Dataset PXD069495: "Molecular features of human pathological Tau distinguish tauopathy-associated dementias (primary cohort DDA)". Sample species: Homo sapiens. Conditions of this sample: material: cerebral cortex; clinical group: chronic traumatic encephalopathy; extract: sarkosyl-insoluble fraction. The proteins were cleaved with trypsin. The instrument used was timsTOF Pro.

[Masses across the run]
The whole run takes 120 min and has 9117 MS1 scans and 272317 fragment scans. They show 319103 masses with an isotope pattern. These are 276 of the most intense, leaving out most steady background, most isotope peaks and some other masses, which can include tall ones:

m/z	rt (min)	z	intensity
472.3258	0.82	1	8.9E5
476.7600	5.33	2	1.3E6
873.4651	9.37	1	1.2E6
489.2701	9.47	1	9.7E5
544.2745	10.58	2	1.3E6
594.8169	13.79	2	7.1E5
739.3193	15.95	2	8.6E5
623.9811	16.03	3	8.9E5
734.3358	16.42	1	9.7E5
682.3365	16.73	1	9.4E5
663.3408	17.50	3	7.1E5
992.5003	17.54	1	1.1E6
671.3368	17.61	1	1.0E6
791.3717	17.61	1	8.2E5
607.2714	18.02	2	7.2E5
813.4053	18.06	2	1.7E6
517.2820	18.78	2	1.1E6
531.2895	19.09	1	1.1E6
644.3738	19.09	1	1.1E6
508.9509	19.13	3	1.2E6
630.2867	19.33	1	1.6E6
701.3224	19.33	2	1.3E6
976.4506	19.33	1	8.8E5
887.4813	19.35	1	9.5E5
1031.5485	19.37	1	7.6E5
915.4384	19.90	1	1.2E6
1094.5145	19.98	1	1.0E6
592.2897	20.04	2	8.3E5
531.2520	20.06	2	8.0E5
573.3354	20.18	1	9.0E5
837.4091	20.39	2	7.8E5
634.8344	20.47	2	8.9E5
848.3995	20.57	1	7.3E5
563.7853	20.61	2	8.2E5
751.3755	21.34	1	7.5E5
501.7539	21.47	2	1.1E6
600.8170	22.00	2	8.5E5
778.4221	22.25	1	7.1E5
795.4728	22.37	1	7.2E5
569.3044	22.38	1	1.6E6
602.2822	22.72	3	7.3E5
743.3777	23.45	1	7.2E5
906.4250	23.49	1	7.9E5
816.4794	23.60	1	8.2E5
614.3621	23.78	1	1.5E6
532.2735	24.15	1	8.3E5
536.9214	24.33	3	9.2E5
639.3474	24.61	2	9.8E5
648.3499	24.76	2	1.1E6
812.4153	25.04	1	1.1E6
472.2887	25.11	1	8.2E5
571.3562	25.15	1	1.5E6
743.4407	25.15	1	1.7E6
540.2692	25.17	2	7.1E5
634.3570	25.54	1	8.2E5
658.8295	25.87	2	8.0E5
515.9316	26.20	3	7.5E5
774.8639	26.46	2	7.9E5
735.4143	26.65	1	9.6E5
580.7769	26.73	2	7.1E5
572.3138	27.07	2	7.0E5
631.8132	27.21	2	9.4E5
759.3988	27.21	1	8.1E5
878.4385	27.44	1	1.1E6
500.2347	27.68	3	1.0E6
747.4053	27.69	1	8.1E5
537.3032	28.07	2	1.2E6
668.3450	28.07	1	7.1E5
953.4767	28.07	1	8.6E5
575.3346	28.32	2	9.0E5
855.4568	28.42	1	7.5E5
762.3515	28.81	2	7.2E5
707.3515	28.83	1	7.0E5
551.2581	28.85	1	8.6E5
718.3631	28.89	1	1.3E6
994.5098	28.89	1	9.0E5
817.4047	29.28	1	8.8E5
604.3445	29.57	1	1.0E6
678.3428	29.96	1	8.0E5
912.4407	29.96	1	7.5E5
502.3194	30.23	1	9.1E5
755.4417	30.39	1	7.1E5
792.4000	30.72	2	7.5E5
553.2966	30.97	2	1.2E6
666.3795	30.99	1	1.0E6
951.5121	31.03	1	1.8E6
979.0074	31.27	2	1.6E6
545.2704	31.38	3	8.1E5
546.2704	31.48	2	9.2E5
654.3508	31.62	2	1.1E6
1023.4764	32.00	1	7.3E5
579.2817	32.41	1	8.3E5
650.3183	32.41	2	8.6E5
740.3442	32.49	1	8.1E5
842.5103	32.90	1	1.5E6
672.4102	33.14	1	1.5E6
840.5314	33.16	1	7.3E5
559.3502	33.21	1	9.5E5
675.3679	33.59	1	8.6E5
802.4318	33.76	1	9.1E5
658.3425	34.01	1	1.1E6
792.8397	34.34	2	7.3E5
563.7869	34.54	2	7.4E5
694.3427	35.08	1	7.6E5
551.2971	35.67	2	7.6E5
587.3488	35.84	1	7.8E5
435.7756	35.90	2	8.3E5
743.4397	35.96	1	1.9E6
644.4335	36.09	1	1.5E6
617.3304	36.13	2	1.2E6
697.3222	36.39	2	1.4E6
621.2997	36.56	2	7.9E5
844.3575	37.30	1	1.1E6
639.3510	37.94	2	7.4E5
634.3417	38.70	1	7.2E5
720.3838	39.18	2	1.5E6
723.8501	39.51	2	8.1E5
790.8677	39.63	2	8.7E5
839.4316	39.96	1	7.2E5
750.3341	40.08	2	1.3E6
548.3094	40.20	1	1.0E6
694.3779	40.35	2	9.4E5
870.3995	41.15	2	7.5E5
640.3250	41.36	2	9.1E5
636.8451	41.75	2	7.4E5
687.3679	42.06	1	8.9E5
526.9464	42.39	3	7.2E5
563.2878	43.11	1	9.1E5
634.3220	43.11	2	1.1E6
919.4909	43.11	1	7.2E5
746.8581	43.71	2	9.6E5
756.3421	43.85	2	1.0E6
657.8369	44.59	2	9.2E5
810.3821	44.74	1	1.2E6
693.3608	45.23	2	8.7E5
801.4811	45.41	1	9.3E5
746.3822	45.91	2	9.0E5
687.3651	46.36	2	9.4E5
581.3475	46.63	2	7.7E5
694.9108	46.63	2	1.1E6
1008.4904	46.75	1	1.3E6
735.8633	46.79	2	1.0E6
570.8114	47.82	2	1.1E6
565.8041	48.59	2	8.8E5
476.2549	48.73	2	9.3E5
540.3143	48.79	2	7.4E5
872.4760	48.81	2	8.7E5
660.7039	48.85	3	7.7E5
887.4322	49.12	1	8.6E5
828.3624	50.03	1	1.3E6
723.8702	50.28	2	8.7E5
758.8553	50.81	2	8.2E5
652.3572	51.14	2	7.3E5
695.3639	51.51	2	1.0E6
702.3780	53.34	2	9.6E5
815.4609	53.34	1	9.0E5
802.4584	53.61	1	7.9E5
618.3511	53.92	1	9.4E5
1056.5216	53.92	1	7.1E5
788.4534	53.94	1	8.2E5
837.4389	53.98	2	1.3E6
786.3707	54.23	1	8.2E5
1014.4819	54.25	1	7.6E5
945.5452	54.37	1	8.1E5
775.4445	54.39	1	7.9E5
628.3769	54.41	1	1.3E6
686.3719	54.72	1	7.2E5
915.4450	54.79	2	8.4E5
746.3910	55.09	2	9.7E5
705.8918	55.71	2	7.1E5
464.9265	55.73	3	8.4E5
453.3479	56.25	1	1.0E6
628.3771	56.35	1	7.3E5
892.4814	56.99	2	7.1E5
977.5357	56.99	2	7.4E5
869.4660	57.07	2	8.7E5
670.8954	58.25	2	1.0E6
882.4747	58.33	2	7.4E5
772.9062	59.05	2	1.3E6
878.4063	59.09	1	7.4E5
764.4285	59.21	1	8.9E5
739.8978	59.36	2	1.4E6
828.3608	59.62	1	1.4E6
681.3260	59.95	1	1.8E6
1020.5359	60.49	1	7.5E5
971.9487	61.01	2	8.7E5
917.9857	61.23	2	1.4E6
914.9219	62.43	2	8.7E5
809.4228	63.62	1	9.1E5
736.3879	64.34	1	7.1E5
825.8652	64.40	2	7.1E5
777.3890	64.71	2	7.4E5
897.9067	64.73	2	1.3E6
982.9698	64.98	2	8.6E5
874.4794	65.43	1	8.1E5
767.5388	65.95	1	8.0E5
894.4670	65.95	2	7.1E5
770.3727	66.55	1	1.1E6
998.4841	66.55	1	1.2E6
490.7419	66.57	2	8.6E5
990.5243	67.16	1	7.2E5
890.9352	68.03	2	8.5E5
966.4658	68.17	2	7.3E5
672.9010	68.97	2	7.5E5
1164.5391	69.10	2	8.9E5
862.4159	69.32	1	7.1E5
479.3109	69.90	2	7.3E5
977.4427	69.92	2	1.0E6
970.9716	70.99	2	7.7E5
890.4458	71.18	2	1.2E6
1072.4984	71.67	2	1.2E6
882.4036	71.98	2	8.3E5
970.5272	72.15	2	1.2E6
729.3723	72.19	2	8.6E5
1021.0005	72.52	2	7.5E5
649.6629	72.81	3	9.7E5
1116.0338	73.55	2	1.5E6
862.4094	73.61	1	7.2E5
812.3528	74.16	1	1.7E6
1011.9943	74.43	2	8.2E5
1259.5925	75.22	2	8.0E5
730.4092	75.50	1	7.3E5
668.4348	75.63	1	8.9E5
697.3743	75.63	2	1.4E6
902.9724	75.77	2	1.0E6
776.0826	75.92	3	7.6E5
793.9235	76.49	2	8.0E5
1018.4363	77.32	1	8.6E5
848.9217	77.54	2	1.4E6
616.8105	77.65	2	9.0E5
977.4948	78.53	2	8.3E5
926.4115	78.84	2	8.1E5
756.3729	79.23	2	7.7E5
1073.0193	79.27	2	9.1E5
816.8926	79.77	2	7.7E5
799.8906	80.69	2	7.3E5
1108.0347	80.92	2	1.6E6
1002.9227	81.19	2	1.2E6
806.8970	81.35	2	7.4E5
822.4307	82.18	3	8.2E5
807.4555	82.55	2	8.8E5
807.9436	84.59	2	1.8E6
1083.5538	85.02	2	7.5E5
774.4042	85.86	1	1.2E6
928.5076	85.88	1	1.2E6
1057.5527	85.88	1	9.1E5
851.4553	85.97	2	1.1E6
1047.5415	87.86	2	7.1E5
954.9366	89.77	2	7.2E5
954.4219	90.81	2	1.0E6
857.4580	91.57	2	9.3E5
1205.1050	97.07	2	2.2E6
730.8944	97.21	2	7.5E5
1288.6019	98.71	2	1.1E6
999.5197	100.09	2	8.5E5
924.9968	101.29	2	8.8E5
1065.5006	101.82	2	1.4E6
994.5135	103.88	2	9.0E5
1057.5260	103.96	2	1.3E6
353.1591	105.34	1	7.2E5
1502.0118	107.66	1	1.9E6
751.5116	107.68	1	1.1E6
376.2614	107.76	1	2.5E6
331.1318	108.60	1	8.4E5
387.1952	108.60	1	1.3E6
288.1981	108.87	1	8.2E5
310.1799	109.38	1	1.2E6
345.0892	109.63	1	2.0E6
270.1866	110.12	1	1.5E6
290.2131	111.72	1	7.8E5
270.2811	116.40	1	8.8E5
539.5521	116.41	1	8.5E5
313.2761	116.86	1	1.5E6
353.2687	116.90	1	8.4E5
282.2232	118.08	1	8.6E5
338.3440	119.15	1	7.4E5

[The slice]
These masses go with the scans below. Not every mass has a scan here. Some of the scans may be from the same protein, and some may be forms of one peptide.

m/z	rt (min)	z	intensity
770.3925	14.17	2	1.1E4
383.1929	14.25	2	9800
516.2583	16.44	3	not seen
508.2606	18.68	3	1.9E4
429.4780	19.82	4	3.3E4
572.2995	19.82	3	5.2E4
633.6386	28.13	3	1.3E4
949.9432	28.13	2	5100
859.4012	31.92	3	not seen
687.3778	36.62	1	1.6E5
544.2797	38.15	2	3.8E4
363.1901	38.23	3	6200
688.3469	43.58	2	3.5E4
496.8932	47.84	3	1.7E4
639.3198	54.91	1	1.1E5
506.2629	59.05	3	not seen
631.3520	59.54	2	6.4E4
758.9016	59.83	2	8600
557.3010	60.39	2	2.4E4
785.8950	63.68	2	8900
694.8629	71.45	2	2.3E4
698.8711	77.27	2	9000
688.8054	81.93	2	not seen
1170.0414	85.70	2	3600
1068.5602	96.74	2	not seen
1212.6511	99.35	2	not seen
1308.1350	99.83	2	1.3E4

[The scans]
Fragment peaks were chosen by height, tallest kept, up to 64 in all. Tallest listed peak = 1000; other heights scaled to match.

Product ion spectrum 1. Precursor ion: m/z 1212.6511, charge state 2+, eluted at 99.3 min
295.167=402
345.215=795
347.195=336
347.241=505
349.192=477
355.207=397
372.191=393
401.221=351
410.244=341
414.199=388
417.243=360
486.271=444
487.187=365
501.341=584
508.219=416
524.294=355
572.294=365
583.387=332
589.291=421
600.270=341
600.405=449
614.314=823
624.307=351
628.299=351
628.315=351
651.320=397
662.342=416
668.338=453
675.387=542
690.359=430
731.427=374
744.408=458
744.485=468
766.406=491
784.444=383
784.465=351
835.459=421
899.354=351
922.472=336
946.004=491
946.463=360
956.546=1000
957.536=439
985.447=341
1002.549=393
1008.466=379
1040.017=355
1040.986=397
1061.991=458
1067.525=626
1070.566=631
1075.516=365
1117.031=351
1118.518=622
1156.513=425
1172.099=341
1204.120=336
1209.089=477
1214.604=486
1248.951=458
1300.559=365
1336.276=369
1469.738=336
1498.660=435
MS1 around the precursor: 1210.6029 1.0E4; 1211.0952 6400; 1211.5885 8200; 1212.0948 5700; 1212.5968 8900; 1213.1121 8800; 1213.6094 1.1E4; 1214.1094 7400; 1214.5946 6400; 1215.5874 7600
Peaks accounted for:
y(4)	501.341
y(5) +V	600.405
y(9)	956.546
y(10) +N	1070.566
b(6)	614.314
y(5)-NH3	583.387
b(8)-H2O	766.406
parent-NH3++	1204.120
Candidates:
  IISGNELGFFYLNPDSGVLQLK: tentative
Source protein: Protocadherin Fat 3 (FAT3, Q8TDW7), if the peptide is right

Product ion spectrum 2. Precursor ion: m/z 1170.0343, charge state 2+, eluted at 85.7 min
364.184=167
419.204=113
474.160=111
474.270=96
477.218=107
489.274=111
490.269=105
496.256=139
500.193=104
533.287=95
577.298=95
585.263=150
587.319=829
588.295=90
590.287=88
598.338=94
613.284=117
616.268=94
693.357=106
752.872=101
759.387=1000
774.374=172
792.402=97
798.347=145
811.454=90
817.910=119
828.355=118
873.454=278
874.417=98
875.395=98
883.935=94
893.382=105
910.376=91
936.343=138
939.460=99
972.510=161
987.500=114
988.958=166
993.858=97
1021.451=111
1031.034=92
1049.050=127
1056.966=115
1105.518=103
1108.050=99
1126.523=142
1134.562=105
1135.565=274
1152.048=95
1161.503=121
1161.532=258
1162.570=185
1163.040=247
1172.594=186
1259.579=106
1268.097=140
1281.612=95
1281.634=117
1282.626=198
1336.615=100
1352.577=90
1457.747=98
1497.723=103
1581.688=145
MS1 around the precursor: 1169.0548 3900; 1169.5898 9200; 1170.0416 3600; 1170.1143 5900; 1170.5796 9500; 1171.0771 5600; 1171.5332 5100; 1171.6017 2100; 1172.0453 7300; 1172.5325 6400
Peaks accounted for:
y(5)	533.287
y(7) +PE	759.387
y(8) +D	874.417
y(9) +L	987.500
y(10) +F	1134.562
y(11) +F	1281.634
y(13) +SE	1497.723
b(3) +YSL	364.184
b(12)	1352.577
parent-NH3++	1161.532
internal-PESGEL	613.284
Candidates:
  YSLYGSGNSEFFLDPESGELK: good
Source protein: Protocadherin Fat 3 (FAT3, Q8TDW7)

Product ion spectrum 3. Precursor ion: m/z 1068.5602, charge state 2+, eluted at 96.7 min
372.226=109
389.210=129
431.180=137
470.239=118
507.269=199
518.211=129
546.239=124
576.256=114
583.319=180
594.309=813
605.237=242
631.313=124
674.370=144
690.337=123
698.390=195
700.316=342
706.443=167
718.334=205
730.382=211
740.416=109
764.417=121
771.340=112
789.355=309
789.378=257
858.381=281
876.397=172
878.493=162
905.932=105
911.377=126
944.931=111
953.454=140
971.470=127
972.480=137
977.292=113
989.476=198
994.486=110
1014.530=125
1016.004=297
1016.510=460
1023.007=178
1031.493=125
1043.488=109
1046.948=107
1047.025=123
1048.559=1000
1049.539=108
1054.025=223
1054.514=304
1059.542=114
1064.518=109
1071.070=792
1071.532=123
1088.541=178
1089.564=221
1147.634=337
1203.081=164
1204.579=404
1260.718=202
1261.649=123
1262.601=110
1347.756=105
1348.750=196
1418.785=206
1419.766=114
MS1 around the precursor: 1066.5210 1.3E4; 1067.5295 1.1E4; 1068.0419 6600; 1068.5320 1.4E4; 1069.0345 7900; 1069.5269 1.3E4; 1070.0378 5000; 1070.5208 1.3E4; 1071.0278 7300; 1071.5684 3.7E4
Peaks accounted for:
y(5)	507.269
y(6) +S	594.309
y(8) +GI	764.417
y(11) +GNL	1048.559
y(12) +V	1147.634
y(13) +L	1260.718
y(14) +S	1347.756
y(14)++	674.370
y(15) +A	1418.785
b(4)	431.180
b(5) +S	518.211
b(6) +S	605.237
b(7) +L	718.334
b(8) +A	789.355
b(9) +S	876.397
b(10) +L	989.476
b(11) +V	1088.541
y(21)-NH3++	1016.510
b(7)-H2O	700.316
b(8)-H2O	771.340
b(9)-H2O	858.381
b(10)-H2O	971.470
parent-H2O++	1059.542
b(10)-H2O 13C	972.480
Candidates:
  SDLDSSLASLVGNLGISGTTTK: firm
Source protein: Clathrin coat assembly protein AP180 (SNAP91, O60641)

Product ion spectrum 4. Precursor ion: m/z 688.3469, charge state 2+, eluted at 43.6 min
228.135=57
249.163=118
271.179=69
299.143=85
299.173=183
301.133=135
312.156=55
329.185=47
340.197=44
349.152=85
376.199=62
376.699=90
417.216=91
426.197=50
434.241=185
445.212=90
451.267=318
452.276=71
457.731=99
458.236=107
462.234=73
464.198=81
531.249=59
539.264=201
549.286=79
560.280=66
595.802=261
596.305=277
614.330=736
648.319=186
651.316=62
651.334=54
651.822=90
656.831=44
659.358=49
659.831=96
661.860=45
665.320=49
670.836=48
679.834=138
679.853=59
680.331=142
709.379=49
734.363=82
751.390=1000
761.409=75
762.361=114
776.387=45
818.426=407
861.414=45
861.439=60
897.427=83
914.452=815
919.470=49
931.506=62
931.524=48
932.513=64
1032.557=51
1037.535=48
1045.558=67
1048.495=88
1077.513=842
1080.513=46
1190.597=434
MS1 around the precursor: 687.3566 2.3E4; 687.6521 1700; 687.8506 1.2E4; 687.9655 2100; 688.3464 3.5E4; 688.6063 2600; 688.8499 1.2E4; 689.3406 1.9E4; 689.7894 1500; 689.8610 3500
Peaks accounted for:
y(3) +YLR	451.267
y(4) +Y	614.330
y(5) +H	751.390
y(5)++	376.199
y(6) +Y	914.452
y(6)++	457.731
y(7) +Y	1077.513
y(7)++	539.264
y(8) +L	1190.597
y(8)++	595.802
y(9)++ +Q	659.831
b(3) +GQL	299.173
b(4) +Y	462.234
b(6) +YH	762.361
y(3)-NH3	434.241
y(5)-NH3	734.363
y(6)-NH3	897.427
y(9)-NH3++	651.316
b(4)-NH3	445.212
a(3)	271.179
parent-NH3++	679.834
y(6)++ 13C	458.236
y(8)++ 13C	596.305
y(9)-NH3++ 13C	651.822
parent-NH3++ 13C	680.331
Candidates:
  GQLYYHYYLR: firm
Source protein: Protein SCAI (SCAI, Q8N9R8)

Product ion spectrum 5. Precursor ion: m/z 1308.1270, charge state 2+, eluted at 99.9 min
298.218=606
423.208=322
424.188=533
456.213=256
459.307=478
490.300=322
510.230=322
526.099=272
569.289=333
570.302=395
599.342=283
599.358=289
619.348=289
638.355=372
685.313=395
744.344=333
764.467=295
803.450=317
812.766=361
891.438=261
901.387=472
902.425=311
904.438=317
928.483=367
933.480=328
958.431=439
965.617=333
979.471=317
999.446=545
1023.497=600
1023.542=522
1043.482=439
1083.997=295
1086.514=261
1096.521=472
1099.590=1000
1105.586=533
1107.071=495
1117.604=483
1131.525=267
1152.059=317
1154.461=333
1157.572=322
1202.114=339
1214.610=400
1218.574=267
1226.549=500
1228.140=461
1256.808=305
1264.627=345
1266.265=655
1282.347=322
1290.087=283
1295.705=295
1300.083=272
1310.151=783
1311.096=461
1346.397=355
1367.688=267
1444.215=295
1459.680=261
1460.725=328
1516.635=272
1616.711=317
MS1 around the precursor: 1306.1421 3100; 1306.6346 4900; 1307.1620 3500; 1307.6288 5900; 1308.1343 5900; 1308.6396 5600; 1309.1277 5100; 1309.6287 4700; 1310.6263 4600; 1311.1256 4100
Peaks accounted for: no assignments
Candidates: unidentified

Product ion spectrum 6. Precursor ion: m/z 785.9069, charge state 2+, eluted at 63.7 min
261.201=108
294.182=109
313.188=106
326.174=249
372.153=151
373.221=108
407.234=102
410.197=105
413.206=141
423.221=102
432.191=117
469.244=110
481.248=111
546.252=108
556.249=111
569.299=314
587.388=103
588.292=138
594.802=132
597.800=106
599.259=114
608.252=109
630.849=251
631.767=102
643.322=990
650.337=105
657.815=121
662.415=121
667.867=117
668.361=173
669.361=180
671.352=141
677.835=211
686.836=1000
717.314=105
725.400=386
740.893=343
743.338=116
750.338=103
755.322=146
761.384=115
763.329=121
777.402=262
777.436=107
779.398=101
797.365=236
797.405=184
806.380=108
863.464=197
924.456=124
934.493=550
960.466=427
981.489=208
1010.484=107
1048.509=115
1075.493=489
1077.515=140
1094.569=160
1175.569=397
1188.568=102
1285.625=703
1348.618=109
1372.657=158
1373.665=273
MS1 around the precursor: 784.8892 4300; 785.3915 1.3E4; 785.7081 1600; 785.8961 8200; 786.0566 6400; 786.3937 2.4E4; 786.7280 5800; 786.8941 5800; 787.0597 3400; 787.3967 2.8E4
Peaks accounted for:
y(5)	569.299
y(6) +V	668.361
y(7) +E	797.405
y(8) +Y	960.466
y(9) +D	1075.493
y(10) +L	1188.568
y(10)++	594.802
y(11) +P	1285.625
y(11)++	643.322
y(12) +S	1372.657
y(12)++	686.836
y(7)-H2O	779.398
y(12)-H2O++	677.835
parent-NH3++	777.402
Candidates:
  VVSPLDYEVTSAYK: firm
Source protein: Protocadherin Fat 3 (FAT3, Q8TDW7)

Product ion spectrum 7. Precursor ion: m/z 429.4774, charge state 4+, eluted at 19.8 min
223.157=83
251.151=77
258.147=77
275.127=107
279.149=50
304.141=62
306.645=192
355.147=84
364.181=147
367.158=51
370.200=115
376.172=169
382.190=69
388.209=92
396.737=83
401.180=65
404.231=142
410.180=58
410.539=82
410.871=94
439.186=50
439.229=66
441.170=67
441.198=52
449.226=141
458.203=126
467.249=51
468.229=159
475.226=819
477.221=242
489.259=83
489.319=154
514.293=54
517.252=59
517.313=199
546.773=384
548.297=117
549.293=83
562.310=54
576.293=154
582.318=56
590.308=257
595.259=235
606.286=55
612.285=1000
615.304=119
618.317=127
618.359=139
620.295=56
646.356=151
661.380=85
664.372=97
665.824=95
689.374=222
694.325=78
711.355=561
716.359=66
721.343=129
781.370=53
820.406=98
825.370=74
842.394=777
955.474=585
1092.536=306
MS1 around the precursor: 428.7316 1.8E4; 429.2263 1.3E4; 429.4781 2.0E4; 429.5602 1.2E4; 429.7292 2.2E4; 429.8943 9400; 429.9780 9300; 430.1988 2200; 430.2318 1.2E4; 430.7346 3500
Peaks accounted for:
y(4)	475.226
y(5) +H	612.285
y(5)++	306.645
y(6) +V	711.355
y(7) +M	842.394
y(8) +L	955.474
y(9) +H	1092.536
y(9)++	546.773
y(10)++ +H	615.304
y(10)+++	410.539
y(11)++ +T	665.824
y(12)++ +T	716.359
y(3)-NH3	401.180
y(4)-NH3	458.203
y(5)-NH3	595.259
y(6)-NH3	694.325
y(7)-NH3	825.370
internal-HL-CO	223.157
internal-HL	251.151
internal-HH	275.127
internal-THH	376.172
internal-HLM	382.190
internal-HHL	388.209
internal-VTTH	439.229
internal-TTHH	477.221
internal-THHL	489.259
y(10)+++ 13C	410.871
Candidates:
  ALVTTHHLMVHGNER: firm
Source protein: Clathrin coat assembly protein AP180 (SNAP91, O60641)

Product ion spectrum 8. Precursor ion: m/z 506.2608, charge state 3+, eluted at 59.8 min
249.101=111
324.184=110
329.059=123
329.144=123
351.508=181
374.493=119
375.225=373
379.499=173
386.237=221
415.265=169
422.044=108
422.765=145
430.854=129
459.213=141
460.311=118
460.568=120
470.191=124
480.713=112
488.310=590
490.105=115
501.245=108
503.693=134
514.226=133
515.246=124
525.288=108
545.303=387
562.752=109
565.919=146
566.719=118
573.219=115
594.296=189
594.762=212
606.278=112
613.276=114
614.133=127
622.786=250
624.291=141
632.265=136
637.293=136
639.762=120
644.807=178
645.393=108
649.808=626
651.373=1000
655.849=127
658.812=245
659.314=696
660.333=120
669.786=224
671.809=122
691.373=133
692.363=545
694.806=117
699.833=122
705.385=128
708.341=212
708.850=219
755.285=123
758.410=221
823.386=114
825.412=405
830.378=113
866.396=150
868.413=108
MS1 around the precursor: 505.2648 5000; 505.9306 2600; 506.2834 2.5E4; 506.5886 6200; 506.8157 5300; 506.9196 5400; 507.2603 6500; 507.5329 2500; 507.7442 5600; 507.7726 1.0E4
Peaks accounted for:
y(3) +LDK	375.225
y(4) +L	488.310
y(5) +Y	651.373
y(6) +C(pam)	825.412
b(5)	545.303
b(6) +F	692.363
b(7) +C(pam)	866.396
b(8)++ +Y	515.246
Candidates:
  KTVTDFC(pam)YLLDK: good
Source protein: Protein SCAI (SCAI, Q8N9R8)

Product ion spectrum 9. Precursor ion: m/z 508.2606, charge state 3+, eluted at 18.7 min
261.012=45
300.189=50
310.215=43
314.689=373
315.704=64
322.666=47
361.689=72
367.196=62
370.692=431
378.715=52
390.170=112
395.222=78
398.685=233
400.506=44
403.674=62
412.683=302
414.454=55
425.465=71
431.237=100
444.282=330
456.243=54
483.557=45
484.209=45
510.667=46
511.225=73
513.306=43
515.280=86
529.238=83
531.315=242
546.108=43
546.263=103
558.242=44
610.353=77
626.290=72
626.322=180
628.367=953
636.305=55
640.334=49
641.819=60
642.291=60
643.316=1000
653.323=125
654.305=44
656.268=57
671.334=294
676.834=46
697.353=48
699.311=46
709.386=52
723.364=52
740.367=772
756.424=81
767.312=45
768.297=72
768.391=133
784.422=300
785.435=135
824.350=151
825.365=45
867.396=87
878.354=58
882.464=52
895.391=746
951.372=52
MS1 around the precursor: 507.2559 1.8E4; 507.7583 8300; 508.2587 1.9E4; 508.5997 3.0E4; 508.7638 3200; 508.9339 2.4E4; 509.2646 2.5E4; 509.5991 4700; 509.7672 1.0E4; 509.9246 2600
Peaks accounted for:
y(4)	444.282
y(5) +S	531.315
y(6) +P	628.367
y(6)++	314.689
y(8) +GA	756.424
y(8)++	378.715
b(9)	824.350
b(9)++	412.683
b(10) +A	895.391
y(5)-H2O	513.306
y(6)-H2O	610.353
y(10)-H2O	882.464
b(9)-H2O++	403.674
b(10)-NH3	878.354
b(14)-H2O++	636.305
a(10)	867.396
Candidates:
  KPGN(-nh3)NEGSGAPSPLSK: speculative
  KPGNN(-nh3)EGSGAPSPLSK: speculative
Source protein: Clathrin coat assembly protein AP180 (SNAP91, O60641), if the peptide is right

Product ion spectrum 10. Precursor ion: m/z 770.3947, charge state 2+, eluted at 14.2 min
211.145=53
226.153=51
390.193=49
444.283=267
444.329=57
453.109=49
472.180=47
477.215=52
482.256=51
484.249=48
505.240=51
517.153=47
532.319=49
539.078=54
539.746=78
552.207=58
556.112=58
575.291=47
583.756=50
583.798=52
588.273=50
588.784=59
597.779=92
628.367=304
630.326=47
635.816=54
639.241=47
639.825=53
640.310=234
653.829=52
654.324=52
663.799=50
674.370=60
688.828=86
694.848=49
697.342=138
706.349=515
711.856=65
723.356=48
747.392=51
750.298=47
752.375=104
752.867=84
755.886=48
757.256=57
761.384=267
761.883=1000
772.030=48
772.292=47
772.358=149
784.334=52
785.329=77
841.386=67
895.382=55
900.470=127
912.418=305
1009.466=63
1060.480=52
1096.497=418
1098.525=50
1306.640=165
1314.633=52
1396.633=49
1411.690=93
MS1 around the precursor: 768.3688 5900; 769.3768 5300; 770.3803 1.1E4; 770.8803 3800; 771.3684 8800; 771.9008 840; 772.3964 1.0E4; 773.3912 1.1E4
Peaks accounted for:
y(4)	444.283
y(6) +PS	628.367
y(10)	900.470
y(14)	1314.633
y(15) +P	1411.690
y(15)++	706.349
b(2) +KP	226.153
b(6)	640.310
b(9) +GSG	841.386
b(10) +A	912.418
b(11) +P	1009.466
b(11)++	505.240
b(12) +S	1096.497
b(14) +PL	1306.640
b(14)++	653.829
b(15)++ +S	697.342
b(10)-NH3	895.382
b(12)-H2O++	539.746
b(13)-H2O++	588.273
b(15)-NH3++	688.828
parent-H2O++	761.384
parent-NH3++	761.883
internal-PL	211.145
Candidates:
  KPGNNEGSGAPSPLSK: firm
Source protein: Clathrin coat assembly protein AP180 (SNAP91, O60641)

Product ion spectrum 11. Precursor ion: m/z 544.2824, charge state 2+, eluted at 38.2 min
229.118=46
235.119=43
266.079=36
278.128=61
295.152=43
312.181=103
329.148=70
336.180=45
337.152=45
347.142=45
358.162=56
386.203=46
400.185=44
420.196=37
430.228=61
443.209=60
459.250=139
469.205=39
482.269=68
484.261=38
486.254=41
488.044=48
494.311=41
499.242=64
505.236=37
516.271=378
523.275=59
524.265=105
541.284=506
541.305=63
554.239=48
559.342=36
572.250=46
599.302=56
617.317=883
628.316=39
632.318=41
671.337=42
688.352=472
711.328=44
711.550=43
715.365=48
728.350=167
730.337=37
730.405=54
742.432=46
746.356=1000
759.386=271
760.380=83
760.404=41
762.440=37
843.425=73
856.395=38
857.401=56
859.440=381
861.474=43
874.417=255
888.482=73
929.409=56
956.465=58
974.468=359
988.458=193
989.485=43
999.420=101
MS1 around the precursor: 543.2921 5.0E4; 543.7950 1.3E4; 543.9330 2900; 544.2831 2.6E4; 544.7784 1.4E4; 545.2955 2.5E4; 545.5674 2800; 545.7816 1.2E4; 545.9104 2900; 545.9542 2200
Peaks accounted for:
y(2) +HR	312.181
y(3) +F	459.250
y(4) +G	516.271
y(5) +T	617.317
y(6) +E	746.356
y(7) +I	859.440
y(7)++	430.228
y(8) +D	974.468
b(2) +LD	229.118
y(2)-NH3	295.152
y(4)-NH3	499.242
y(5)-H2O	599.302
y(6)-H2O	728.350
y(8)-H2O	956.465
internal-DIE	358.162
Candidates:
  LDIETGFHR: firm
Source protein: Protein SGT1 homolog (SUGT1, Q9Y2Z0)

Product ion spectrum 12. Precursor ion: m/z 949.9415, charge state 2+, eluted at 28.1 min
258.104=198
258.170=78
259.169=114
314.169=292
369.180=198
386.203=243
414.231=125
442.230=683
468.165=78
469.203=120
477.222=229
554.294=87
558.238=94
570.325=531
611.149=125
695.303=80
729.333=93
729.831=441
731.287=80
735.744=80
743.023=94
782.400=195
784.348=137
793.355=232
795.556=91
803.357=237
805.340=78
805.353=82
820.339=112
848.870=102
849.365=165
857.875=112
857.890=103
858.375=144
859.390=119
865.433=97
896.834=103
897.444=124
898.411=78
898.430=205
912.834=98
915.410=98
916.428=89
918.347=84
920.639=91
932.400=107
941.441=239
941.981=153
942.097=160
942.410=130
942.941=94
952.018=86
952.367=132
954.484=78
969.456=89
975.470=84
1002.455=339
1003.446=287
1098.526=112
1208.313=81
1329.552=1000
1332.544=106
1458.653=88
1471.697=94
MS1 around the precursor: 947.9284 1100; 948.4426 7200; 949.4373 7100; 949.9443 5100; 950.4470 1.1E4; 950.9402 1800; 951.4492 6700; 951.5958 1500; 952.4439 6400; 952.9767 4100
Peaks accounted for:
y(3) +C(pam)QR	477.222
y(5) +YY	803.357
y(7) +AQ	1002.455
y(10) +PDD	1329.552
y(11)++ +K	729.333
y(12)++ +Q	793.355
y(13)++ +E	857.875
b(3) +ALE	314.169
b(4) +Q	442.230
b(5) +K	570.325
b(7) +PD	782.400
b(8) +D	897.444
y(12)-H2O++	784.348
y(13)-H2O++	848.870
y(13)-NH3++	849.365
parent-NH3++	941.441
internal-EQK	386.203
y(13)++ 13C	858.375
Candidates:
  ALEQKPDDAQYYC(pam)QR: firm
Source protein: Protein SGT1 homolog (SUGT1, Q9Y2Z0)

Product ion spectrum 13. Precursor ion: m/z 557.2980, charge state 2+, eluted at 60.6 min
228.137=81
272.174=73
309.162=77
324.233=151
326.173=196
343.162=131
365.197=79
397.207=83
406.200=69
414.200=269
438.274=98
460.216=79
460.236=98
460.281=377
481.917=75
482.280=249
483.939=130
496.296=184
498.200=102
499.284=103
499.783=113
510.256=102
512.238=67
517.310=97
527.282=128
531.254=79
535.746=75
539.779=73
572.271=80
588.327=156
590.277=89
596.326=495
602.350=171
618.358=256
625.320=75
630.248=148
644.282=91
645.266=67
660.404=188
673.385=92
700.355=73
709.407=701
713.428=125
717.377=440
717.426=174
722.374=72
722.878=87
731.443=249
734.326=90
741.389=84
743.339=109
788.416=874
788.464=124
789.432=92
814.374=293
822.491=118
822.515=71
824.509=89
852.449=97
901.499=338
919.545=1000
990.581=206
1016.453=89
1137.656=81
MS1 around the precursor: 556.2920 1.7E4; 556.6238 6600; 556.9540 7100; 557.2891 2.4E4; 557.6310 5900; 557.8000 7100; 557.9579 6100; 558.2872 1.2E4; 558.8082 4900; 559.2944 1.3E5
Peaks accounted for:
y(5)	602.350
y(6) +D	717.377
y(7) +A	788.416
y(8) +L	901.499
y(9)++ +P	499.783
b(3) +DPL	326.173
b(4) +A	397.207
b(5) +D	512.238
b(6) +L	625.320
b(8) +NI	852.449
y(6)-NH3	700.355
internal-DLN	343.162
internal-ADLN	414.200
Candidates:
  DPLADLNIKD: firm
Source protein: Clathrin coat assembly protein AP180 (SNAP91, O60641)

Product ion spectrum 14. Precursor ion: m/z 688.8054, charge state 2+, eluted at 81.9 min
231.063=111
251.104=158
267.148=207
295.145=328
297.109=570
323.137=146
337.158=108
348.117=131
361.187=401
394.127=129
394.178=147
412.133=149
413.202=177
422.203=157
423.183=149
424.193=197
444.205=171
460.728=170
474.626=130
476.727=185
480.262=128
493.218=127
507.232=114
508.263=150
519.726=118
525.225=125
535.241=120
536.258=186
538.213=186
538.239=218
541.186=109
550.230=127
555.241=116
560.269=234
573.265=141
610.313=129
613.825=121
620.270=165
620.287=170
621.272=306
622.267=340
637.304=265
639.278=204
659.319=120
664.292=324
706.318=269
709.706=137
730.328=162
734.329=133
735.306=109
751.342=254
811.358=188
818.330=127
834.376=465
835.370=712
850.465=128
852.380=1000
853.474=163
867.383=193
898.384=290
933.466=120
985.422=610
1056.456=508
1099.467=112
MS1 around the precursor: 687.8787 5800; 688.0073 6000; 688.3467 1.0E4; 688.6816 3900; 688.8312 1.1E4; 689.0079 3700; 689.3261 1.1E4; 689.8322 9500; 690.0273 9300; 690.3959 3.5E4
Peaks accounted for:
y(2) +DY	297.109
y(3) +D	412.133
y(4) +I	525.225
b(3) +NVF	361.187
b(4) +F	508.263
b(5) +E	637.304
b(6) +N	751.342
b(7) +T	852.380
y(3)-H2O	394.127
b(5)-NH3	620.270
b(7)-H2O	834.376
b(7)-NH3	835.370
a(4)	480.262
Candidates:
  NVFFENTIDDY: firm
Source protein: Protein SCAI (SCAI, Q8N9R8)

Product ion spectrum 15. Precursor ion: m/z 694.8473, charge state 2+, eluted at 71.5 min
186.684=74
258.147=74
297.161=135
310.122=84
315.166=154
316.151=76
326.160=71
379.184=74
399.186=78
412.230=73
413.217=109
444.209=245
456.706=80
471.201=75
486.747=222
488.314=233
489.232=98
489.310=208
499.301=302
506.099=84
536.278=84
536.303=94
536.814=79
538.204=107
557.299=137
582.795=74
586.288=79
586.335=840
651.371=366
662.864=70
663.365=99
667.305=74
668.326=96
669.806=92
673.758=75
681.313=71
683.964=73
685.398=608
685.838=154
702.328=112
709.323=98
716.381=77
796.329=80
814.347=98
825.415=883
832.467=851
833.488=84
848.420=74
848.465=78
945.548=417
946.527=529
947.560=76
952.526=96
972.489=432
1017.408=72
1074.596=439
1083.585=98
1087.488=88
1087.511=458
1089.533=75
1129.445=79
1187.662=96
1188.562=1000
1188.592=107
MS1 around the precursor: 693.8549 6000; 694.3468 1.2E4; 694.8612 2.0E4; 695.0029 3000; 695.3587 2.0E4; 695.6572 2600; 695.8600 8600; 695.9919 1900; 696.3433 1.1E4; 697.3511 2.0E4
Compared with scan 8, this peptide measures about 128.08 Da lighter. The peaks in common include that scan's y(4), y(5) and y(6).
Peaks accounted for:
y(4)	488.314
y(5) +Y	651.371
y(6) +C(pam)	825.415
y(6)++	413.217
y(7) +F	972.489
y(7)++	486.747
y(8) +D	1087.511
y(9) +T	1188.562
b(4)-H2O	399.186
parent-H2O++	685.838
internal-VTD	316.151
Candidates:
  TVTDFC(pam)YLLDK: firm
Source protein: Protein SCAI (SCAI, Q8N9R8)

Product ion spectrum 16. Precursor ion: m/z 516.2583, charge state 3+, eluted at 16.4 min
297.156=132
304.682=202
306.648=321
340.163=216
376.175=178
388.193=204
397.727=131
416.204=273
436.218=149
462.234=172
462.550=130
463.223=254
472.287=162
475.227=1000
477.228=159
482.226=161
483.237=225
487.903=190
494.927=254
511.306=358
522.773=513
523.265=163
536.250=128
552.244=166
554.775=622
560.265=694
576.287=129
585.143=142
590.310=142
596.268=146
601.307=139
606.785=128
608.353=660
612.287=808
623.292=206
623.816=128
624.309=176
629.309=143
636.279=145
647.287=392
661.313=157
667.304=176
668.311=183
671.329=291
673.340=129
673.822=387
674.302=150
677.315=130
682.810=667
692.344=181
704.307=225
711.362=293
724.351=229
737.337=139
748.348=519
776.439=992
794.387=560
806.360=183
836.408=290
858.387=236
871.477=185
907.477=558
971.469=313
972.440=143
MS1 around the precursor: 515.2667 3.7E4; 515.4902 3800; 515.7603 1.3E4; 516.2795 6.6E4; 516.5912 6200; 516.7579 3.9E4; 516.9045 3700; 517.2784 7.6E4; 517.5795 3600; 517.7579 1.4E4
Relative to scan 7, the neutral mass is about 168.13 Da lighter. Recurring here: scan 7's y(4), y(5), y(5)++ and y(6).
Peaks accounted for:
y(4)	475.227
y(5) +H	612.287
y(5)++	306.648
y(6) +V	711.362
y(7) +M(ox)	858.387
y(8) +L	971.469
y(9)++ +H	554.775
y(10)++ +H	623.292
y(11)++ +T	673.822
y(12)++ +T	724.351
y(12)+++	483.237
b(5)	576.287
b(7) +LM(ox)	836.408
y(7)-CH4SO	794.387
y(8)-CH4SO	907.477
y(8)-H2O++	477.228
y(9)-CH4SO++	522.773
y(12)-CH4SO++	692.344
b(8)-CH4SO	871.477
parent-CH4SO+++	494.927
internal-TTH	340.163
internal-THH	376.175
Candidates:
  VTTHHLM(ox)VHGNER: firm
Source protein: Clathrin coat assembly protein AP180 (SNAP91, O60641)

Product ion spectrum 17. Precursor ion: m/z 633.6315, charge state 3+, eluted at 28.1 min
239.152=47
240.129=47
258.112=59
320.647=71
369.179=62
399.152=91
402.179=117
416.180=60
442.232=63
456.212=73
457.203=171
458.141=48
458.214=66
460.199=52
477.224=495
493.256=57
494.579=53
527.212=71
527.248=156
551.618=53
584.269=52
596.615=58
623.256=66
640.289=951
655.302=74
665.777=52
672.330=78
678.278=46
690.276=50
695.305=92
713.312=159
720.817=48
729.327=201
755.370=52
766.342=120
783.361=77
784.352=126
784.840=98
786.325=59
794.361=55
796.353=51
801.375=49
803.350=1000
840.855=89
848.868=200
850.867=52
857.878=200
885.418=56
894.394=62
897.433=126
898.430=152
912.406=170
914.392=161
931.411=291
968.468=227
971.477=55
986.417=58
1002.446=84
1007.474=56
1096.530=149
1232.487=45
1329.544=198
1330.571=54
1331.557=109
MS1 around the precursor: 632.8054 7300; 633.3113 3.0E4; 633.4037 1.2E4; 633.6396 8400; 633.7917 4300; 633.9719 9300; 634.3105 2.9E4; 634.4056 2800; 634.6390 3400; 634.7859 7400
The same neutral mass as scan 12, in a different charge state and at about the same time. Recurring here: scan 12's b(4), b(8), y(3), y(5), y(7), y(10), y(11)++ and y(13)++.
Peaks accounted for:
y(3) +C(pam)QR	477.224
y(4) +Y	640.289
y(4)++	320.647
y(5) +Y	803.350
y(5)++	402.179
y(6) +Q	931.411
y(7) +A	1002.446
y(10) +PDD	1329.544
y(11)++ +K	729.327
y(13)++ +EQ	857.878
b(4)	442.232
b(8)	897.433
b(9) +A	968.468
b(10) +Q	1096.530
y(3)-NH3	460.199
y(4)-NH3	623.256
y(5)-NH3	786.325
y(11)-NH3++	720.817
y(12)-H2O++	784.352
y(12)-NH3++	784.840
y(13)-H2O++	848.868
internal-PDDA	399.152
internal-KPDD	456.212
internal-PDDAQ	527.212
internal-PDDAQY	690.276
Candidates:
  ALEQKPDDAQYYC(pam)QR: firm
Source protein: Protein SGT1 homolog (SUGT1, Q9Y2Z0)

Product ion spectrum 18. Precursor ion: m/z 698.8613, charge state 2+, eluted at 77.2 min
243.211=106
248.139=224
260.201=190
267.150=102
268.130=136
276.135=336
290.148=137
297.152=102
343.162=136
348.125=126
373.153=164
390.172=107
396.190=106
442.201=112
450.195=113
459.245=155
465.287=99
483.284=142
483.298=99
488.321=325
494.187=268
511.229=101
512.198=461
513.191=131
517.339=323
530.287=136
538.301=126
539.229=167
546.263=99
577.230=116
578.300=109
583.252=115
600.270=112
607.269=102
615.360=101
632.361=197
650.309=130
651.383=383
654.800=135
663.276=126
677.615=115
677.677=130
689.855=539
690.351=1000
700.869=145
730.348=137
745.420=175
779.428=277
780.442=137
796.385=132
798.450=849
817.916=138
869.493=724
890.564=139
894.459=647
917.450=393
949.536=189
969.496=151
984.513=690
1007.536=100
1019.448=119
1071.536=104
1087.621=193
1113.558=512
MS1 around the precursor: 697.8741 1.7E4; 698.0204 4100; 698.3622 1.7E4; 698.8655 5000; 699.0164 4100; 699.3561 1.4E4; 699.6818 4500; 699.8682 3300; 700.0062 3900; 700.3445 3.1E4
Peaks accounted for:
y(2) +LK	260.201
y(5) +TGV	517.339
y(6) +D	632.361
y(7) +F	779.428
y(8) +D	894.459
y(9) +I	1007.536
b(2) +QF	276.135
b(3) +N	390.172
b(3)-NH3	373.153
b(5)-H2O	600.270
a(2)	248.139
parent-H2O++	689.855
parent-NH3++	690.351
internal-NID	343.162
Candidates:
  QFNIDFDTGVLK: firm
Source protein: Protocadherin Fat 3 (FAT3, Q8TDW7)

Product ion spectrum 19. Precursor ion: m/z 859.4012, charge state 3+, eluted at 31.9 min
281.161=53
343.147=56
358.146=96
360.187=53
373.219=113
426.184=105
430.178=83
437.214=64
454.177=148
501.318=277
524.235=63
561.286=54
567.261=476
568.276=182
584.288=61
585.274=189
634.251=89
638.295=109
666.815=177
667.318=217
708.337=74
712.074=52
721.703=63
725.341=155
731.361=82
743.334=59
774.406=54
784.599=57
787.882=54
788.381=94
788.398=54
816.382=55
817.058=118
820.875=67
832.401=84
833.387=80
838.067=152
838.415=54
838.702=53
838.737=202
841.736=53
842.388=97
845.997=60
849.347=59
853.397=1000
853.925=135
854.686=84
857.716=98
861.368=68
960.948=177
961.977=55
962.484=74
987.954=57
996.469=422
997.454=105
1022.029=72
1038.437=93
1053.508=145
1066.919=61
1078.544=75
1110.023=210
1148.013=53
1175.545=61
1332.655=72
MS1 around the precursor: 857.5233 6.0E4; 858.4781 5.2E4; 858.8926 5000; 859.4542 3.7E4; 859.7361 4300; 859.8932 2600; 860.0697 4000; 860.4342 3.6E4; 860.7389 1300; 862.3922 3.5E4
Peaks accounted for:
y(3) +PTR	373.219
y(4) +K	501.318
y(7) +SAD	774.406
y(12)++	666.815
y(14)++ +NK	787.882
y(15)++ +M	853.397
y(17)++ +SQ	960.948
y(18)++ +A	996.469
y(20)++ +NL	1110.023
y(21)++ +M	1175.545
y(22)+++ +P	816.382
b(3) +EPM	358.146
b(5) +NL	585.274
b(7) +AS	743.334
b(19)++	1038.437
y(18)-NH3++	987.954
b(4)-H2O	454.177
b(5)-H2O	567.261
b(6)-H2O	638.295
b(7)-H2O	725.341
parent-CH4SO+++	838.067
internal-PGM(ox)Q	430.178
y(12)++ 13C	667.318
y(14)++ 13C	788.381
Candidates:
  EPMNLASQMNKPGM(ox)QESADKPTR: firm
Source protein: Protein SCAI (SCAI, Q8N9R8)

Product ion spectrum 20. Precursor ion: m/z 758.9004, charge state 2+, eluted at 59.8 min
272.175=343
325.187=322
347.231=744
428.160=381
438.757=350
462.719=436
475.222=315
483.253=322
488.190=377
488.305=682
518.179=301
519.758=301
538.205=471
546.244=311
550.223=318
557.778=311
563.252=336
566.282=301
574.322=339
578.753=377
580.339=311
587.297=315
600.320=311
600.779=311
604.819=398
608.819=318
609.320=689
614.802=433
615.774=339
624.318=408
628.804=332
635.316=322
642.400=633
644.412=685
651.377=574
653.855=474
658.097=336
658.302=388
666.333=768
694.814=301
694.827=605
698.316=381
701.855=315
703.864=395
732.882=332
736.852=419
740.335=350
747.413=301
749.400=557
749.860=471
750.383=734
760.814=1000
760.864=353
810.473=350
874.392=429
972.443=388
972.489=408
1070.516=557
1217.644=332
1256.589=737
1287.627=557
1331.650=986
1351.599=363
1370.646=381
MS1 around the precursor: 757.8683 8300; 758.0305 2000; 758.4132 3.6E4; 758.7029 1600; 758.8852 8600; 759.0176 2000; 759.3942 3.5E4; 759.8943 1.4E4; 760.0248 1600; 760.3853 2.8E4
Relative to scan 15, the neutral mass is about 128.11 Da heavier. Recurring here: that scan's y(4), y(5) and y(7).
Peaks accounted for:
y(4)	488.305
y(5) +Y	651.377
y(7) +FC(pam)	972.489
y(10) +VTD	1287.627
b(11)	1370.646
y(10)-H2O++	635.316
parent-NH3++	750.383
Candidates:
  KTVTDFC(pam)YLLDK: good
Source protein: Protein SCAI (SCAI, Q8N9R8)

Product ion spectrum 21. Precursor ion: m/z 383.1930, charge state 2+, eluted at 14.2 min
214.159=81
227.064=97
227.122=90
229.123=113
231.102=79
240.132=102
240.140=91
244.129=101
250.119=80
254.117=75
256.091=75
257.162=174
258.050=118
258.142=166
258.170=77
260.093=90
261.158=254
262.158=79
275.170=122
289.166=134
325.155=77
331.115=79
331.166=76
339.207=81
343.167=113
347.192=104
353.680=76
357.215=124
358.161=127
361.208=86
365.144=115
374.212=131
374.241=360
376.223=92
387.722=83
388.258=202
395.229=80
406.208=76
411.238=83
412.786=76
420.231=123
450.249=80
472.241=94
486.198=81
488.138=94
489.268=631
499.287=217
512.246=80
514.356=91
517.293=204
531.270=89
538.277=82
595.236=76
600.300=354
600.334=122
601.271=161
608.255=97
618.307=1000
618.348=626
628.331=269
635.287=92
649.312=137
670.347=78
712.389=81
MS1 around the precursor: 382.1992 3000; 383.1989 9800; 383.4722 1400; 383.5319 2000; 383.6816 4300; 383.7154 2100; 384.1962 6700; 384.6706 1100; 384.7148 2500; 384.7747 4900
Peaks accounted for:
y(6)	618.307
b(2) +FL	261.158
b(3) +I	374.241
b(4) +D	489.268
y(6)-H2O	600.300
y(6)-NH3	601.271
Candidates:
  FLIDSNG: fair
Source protein: Protocadherin Fat 3 (FAT3, Q8TDW7), if the peptide is right

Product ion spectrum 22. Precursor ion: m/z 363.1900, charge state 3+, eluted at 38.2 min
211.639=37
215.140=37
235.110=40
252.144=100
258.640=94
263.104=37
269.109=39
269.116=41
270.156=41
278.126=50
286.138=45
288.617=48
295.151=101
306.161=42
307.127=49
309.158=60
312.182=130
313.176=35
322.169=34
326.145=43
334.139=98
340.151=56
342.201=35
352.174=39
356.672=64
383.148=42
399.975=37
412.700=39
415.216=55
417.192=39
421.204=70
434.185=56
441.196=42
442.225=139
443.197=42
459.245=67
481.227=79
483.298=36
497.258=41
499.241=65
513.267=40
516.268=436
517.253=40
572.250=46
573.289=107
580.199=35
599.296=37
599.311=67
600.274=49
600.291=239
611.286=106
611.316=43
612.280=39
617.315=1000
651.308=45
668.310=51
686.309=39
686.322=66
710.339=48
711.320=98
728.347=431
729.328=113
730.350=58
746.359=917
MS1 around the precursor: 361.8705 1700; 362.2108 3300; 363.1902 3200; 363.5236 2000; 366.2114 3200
Same neutral mass as scan 11, at another charge and at about the same time. Shared peaks include scan 11's y(2), y(3), y(4), y(5) and y(6).
Peaks accounted for:
y(2) +HR	312.182
y(3) +F	459.245
y(4) +G	516.268
y(4)++	258.640
y(5) +T	617.315
y(5)++	309.158
y(6) +E	746.359
b(3) +LDI	342.201
y(2)-NH3	295.151
y(3)-NH3	442.225
y(4)-NH3	499.241
y(5)-H2O	599.311
y(5)-NH3	600.291
y(6)-H2O	728.347
y(6)-NH3	729.328
b(6)-H2O	611.316
Candidates:
  LDIETGFHR: firm
Source protein: Protein SGT1 homolog (SUGT1, Q9Y2Z0)

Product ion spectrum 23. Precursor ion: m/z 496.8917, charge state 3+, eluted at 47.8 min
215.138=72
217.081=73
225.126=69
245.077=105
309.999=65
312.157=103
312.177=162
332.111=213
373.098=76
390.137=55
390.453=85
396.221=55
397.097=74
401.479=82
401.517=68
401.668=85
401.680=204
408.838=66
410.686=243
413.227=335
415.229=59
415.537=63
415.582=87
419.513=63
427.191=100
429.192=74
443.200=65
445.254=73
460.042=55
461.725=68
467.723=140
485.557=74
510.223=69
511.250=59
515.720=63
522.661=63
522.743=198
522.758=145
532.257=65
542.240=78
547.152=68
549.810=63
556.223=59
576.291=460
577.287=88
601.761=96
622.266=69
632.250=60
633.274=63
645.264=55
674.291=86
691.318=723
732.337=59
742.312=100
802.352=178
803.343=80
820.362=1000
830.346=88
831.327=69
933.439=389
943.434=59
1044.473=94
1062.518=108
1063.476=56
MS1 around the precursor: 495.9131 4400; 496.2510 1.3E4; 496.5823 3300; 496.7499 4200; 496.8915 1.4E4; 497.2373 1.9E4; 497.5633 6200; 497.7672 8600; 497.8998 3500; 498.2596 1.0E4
Peaks accounted for:
y(2) +HR	312.177
y(3) +T	413.227
y(4) +Y	576.291
y(5) +D	691.318
y(6) +E	820.362
y(6)++	410.686
y(7) +I	933.439
b(2) +(pyro)-EL	225.126
b(3) +S	312.157
b(5) +DE	556.223
y(5)-NH3	674.291
y(6)-H2O	802.352
y(6)-NH3	803.343
y(6)-H2O++	401.680
y(8)-H2O	1044.473
y(8)-H2O++	522.743
internal-DE-CO	217.081
internal-DE	245.077
internal-SDE	332.111
Candidates:
  (pyro)-ELSDEIEDYTHR: tentative
Source protein: Protein SCAI (SCAI, Q8N9R8), if the peptide is right

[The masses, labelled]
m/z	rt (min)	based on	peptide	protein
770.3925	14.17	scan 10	KPGNNEGSGAPSPLSK	SNAP91
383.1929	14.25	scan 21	FLIDSNG (uncertain)	FAT3, if the peptide is right
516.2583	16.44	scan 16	VTTHHLM(ox)VHGNER	SNAP91
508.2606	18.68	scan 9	KPGN(-nh3)NEGSGAPSPLSK (only a guess)	SNAP91, if the peptide is right
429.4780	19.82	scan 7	ALVTTHHLMVHGNER	SNAP91
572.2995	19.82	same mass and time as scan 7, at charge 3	ALVTTHHLMVHGNER	SNAP91
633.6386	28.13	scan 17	ALEQKPDDAQYYC(pam)QR	SUGT1
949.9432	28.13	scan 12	ALEQKPDDAQYYC(pam)QR	SUGT1
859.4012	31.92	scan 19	EPMNLASQMNKPGM(ox)QESADKPTR	SCAI
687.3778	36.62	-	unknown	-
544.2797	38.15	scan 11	LDIETGFHR	SUGT1
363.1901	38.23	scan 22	LDIETGFHR	SUGT1
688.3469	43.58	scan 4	GQLYYHYYLR	SCAI
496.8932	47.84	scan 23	(pyro)-ELSDEIEDYTHR (only a guess)	SCAI, if the peptide is right
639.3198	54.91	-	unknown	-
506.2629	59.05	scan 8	KTVTDFC(pam)YLLDK	SCAI
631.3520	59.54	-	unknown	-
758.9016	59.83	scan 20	KTVTDFC(pam)YLLDK	SCAI
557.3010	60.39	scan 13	DPLADLNIKD	SNAP91
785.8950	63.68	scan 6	VVSPLDYEVTSAYK	FAT3
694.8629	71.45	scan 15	TVTDFC(pam)YLLDK	SCAI
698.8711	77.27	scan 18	QFNIDFDTGVLK	FAT3
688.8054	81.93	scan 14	NVFFENTIDDY	SCAI
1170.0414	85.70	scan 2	YSLYGSGNSEFFLDPESGELK	FAT3
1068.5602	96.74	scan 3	SDLDSSLASLVGNLGISGTTTK	SNAP91
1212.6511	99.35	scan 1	IISGNELGFFYLNPDSGVLQLK (uncertain)	FAT3, if the peptide is right
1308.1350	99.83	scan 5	unknown	-

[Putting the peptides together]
- Scans 2, 6 and 18: 3 peptides of Protocadherin Fat 3 (FAT3, Q8TDW7). These scans cover residues 2230-2255 and 3066-3086 of its 4557 residues. Scans 1 and 21 may belong here too.
- Scans 3, 7, 10, 13 and 16: 5 peptides of Clathrin coat assembly protein AP180 (SNAP91, O60641). These scans cover residues 78-92, 289-304, 755-776 and 896-905 of its 907 residues. Scan 9 may belong here too.
- Scans 4, 8, 14, 15, 19 and 20: 5 peptides of Protein SCAI (SCAI, Q8N9R8). These scans cover residues 57-68, 131-140, 307-329 and 596-606 of its 606 residues. Scan 23 may belong here too.
- Scans 11, 12, 17 and 22: 2 peptides of Protein SGT1 homolog (SUGT1, Q9Y2Z0). These scans cover residues 37-51 and 108-116 of its 365 residues.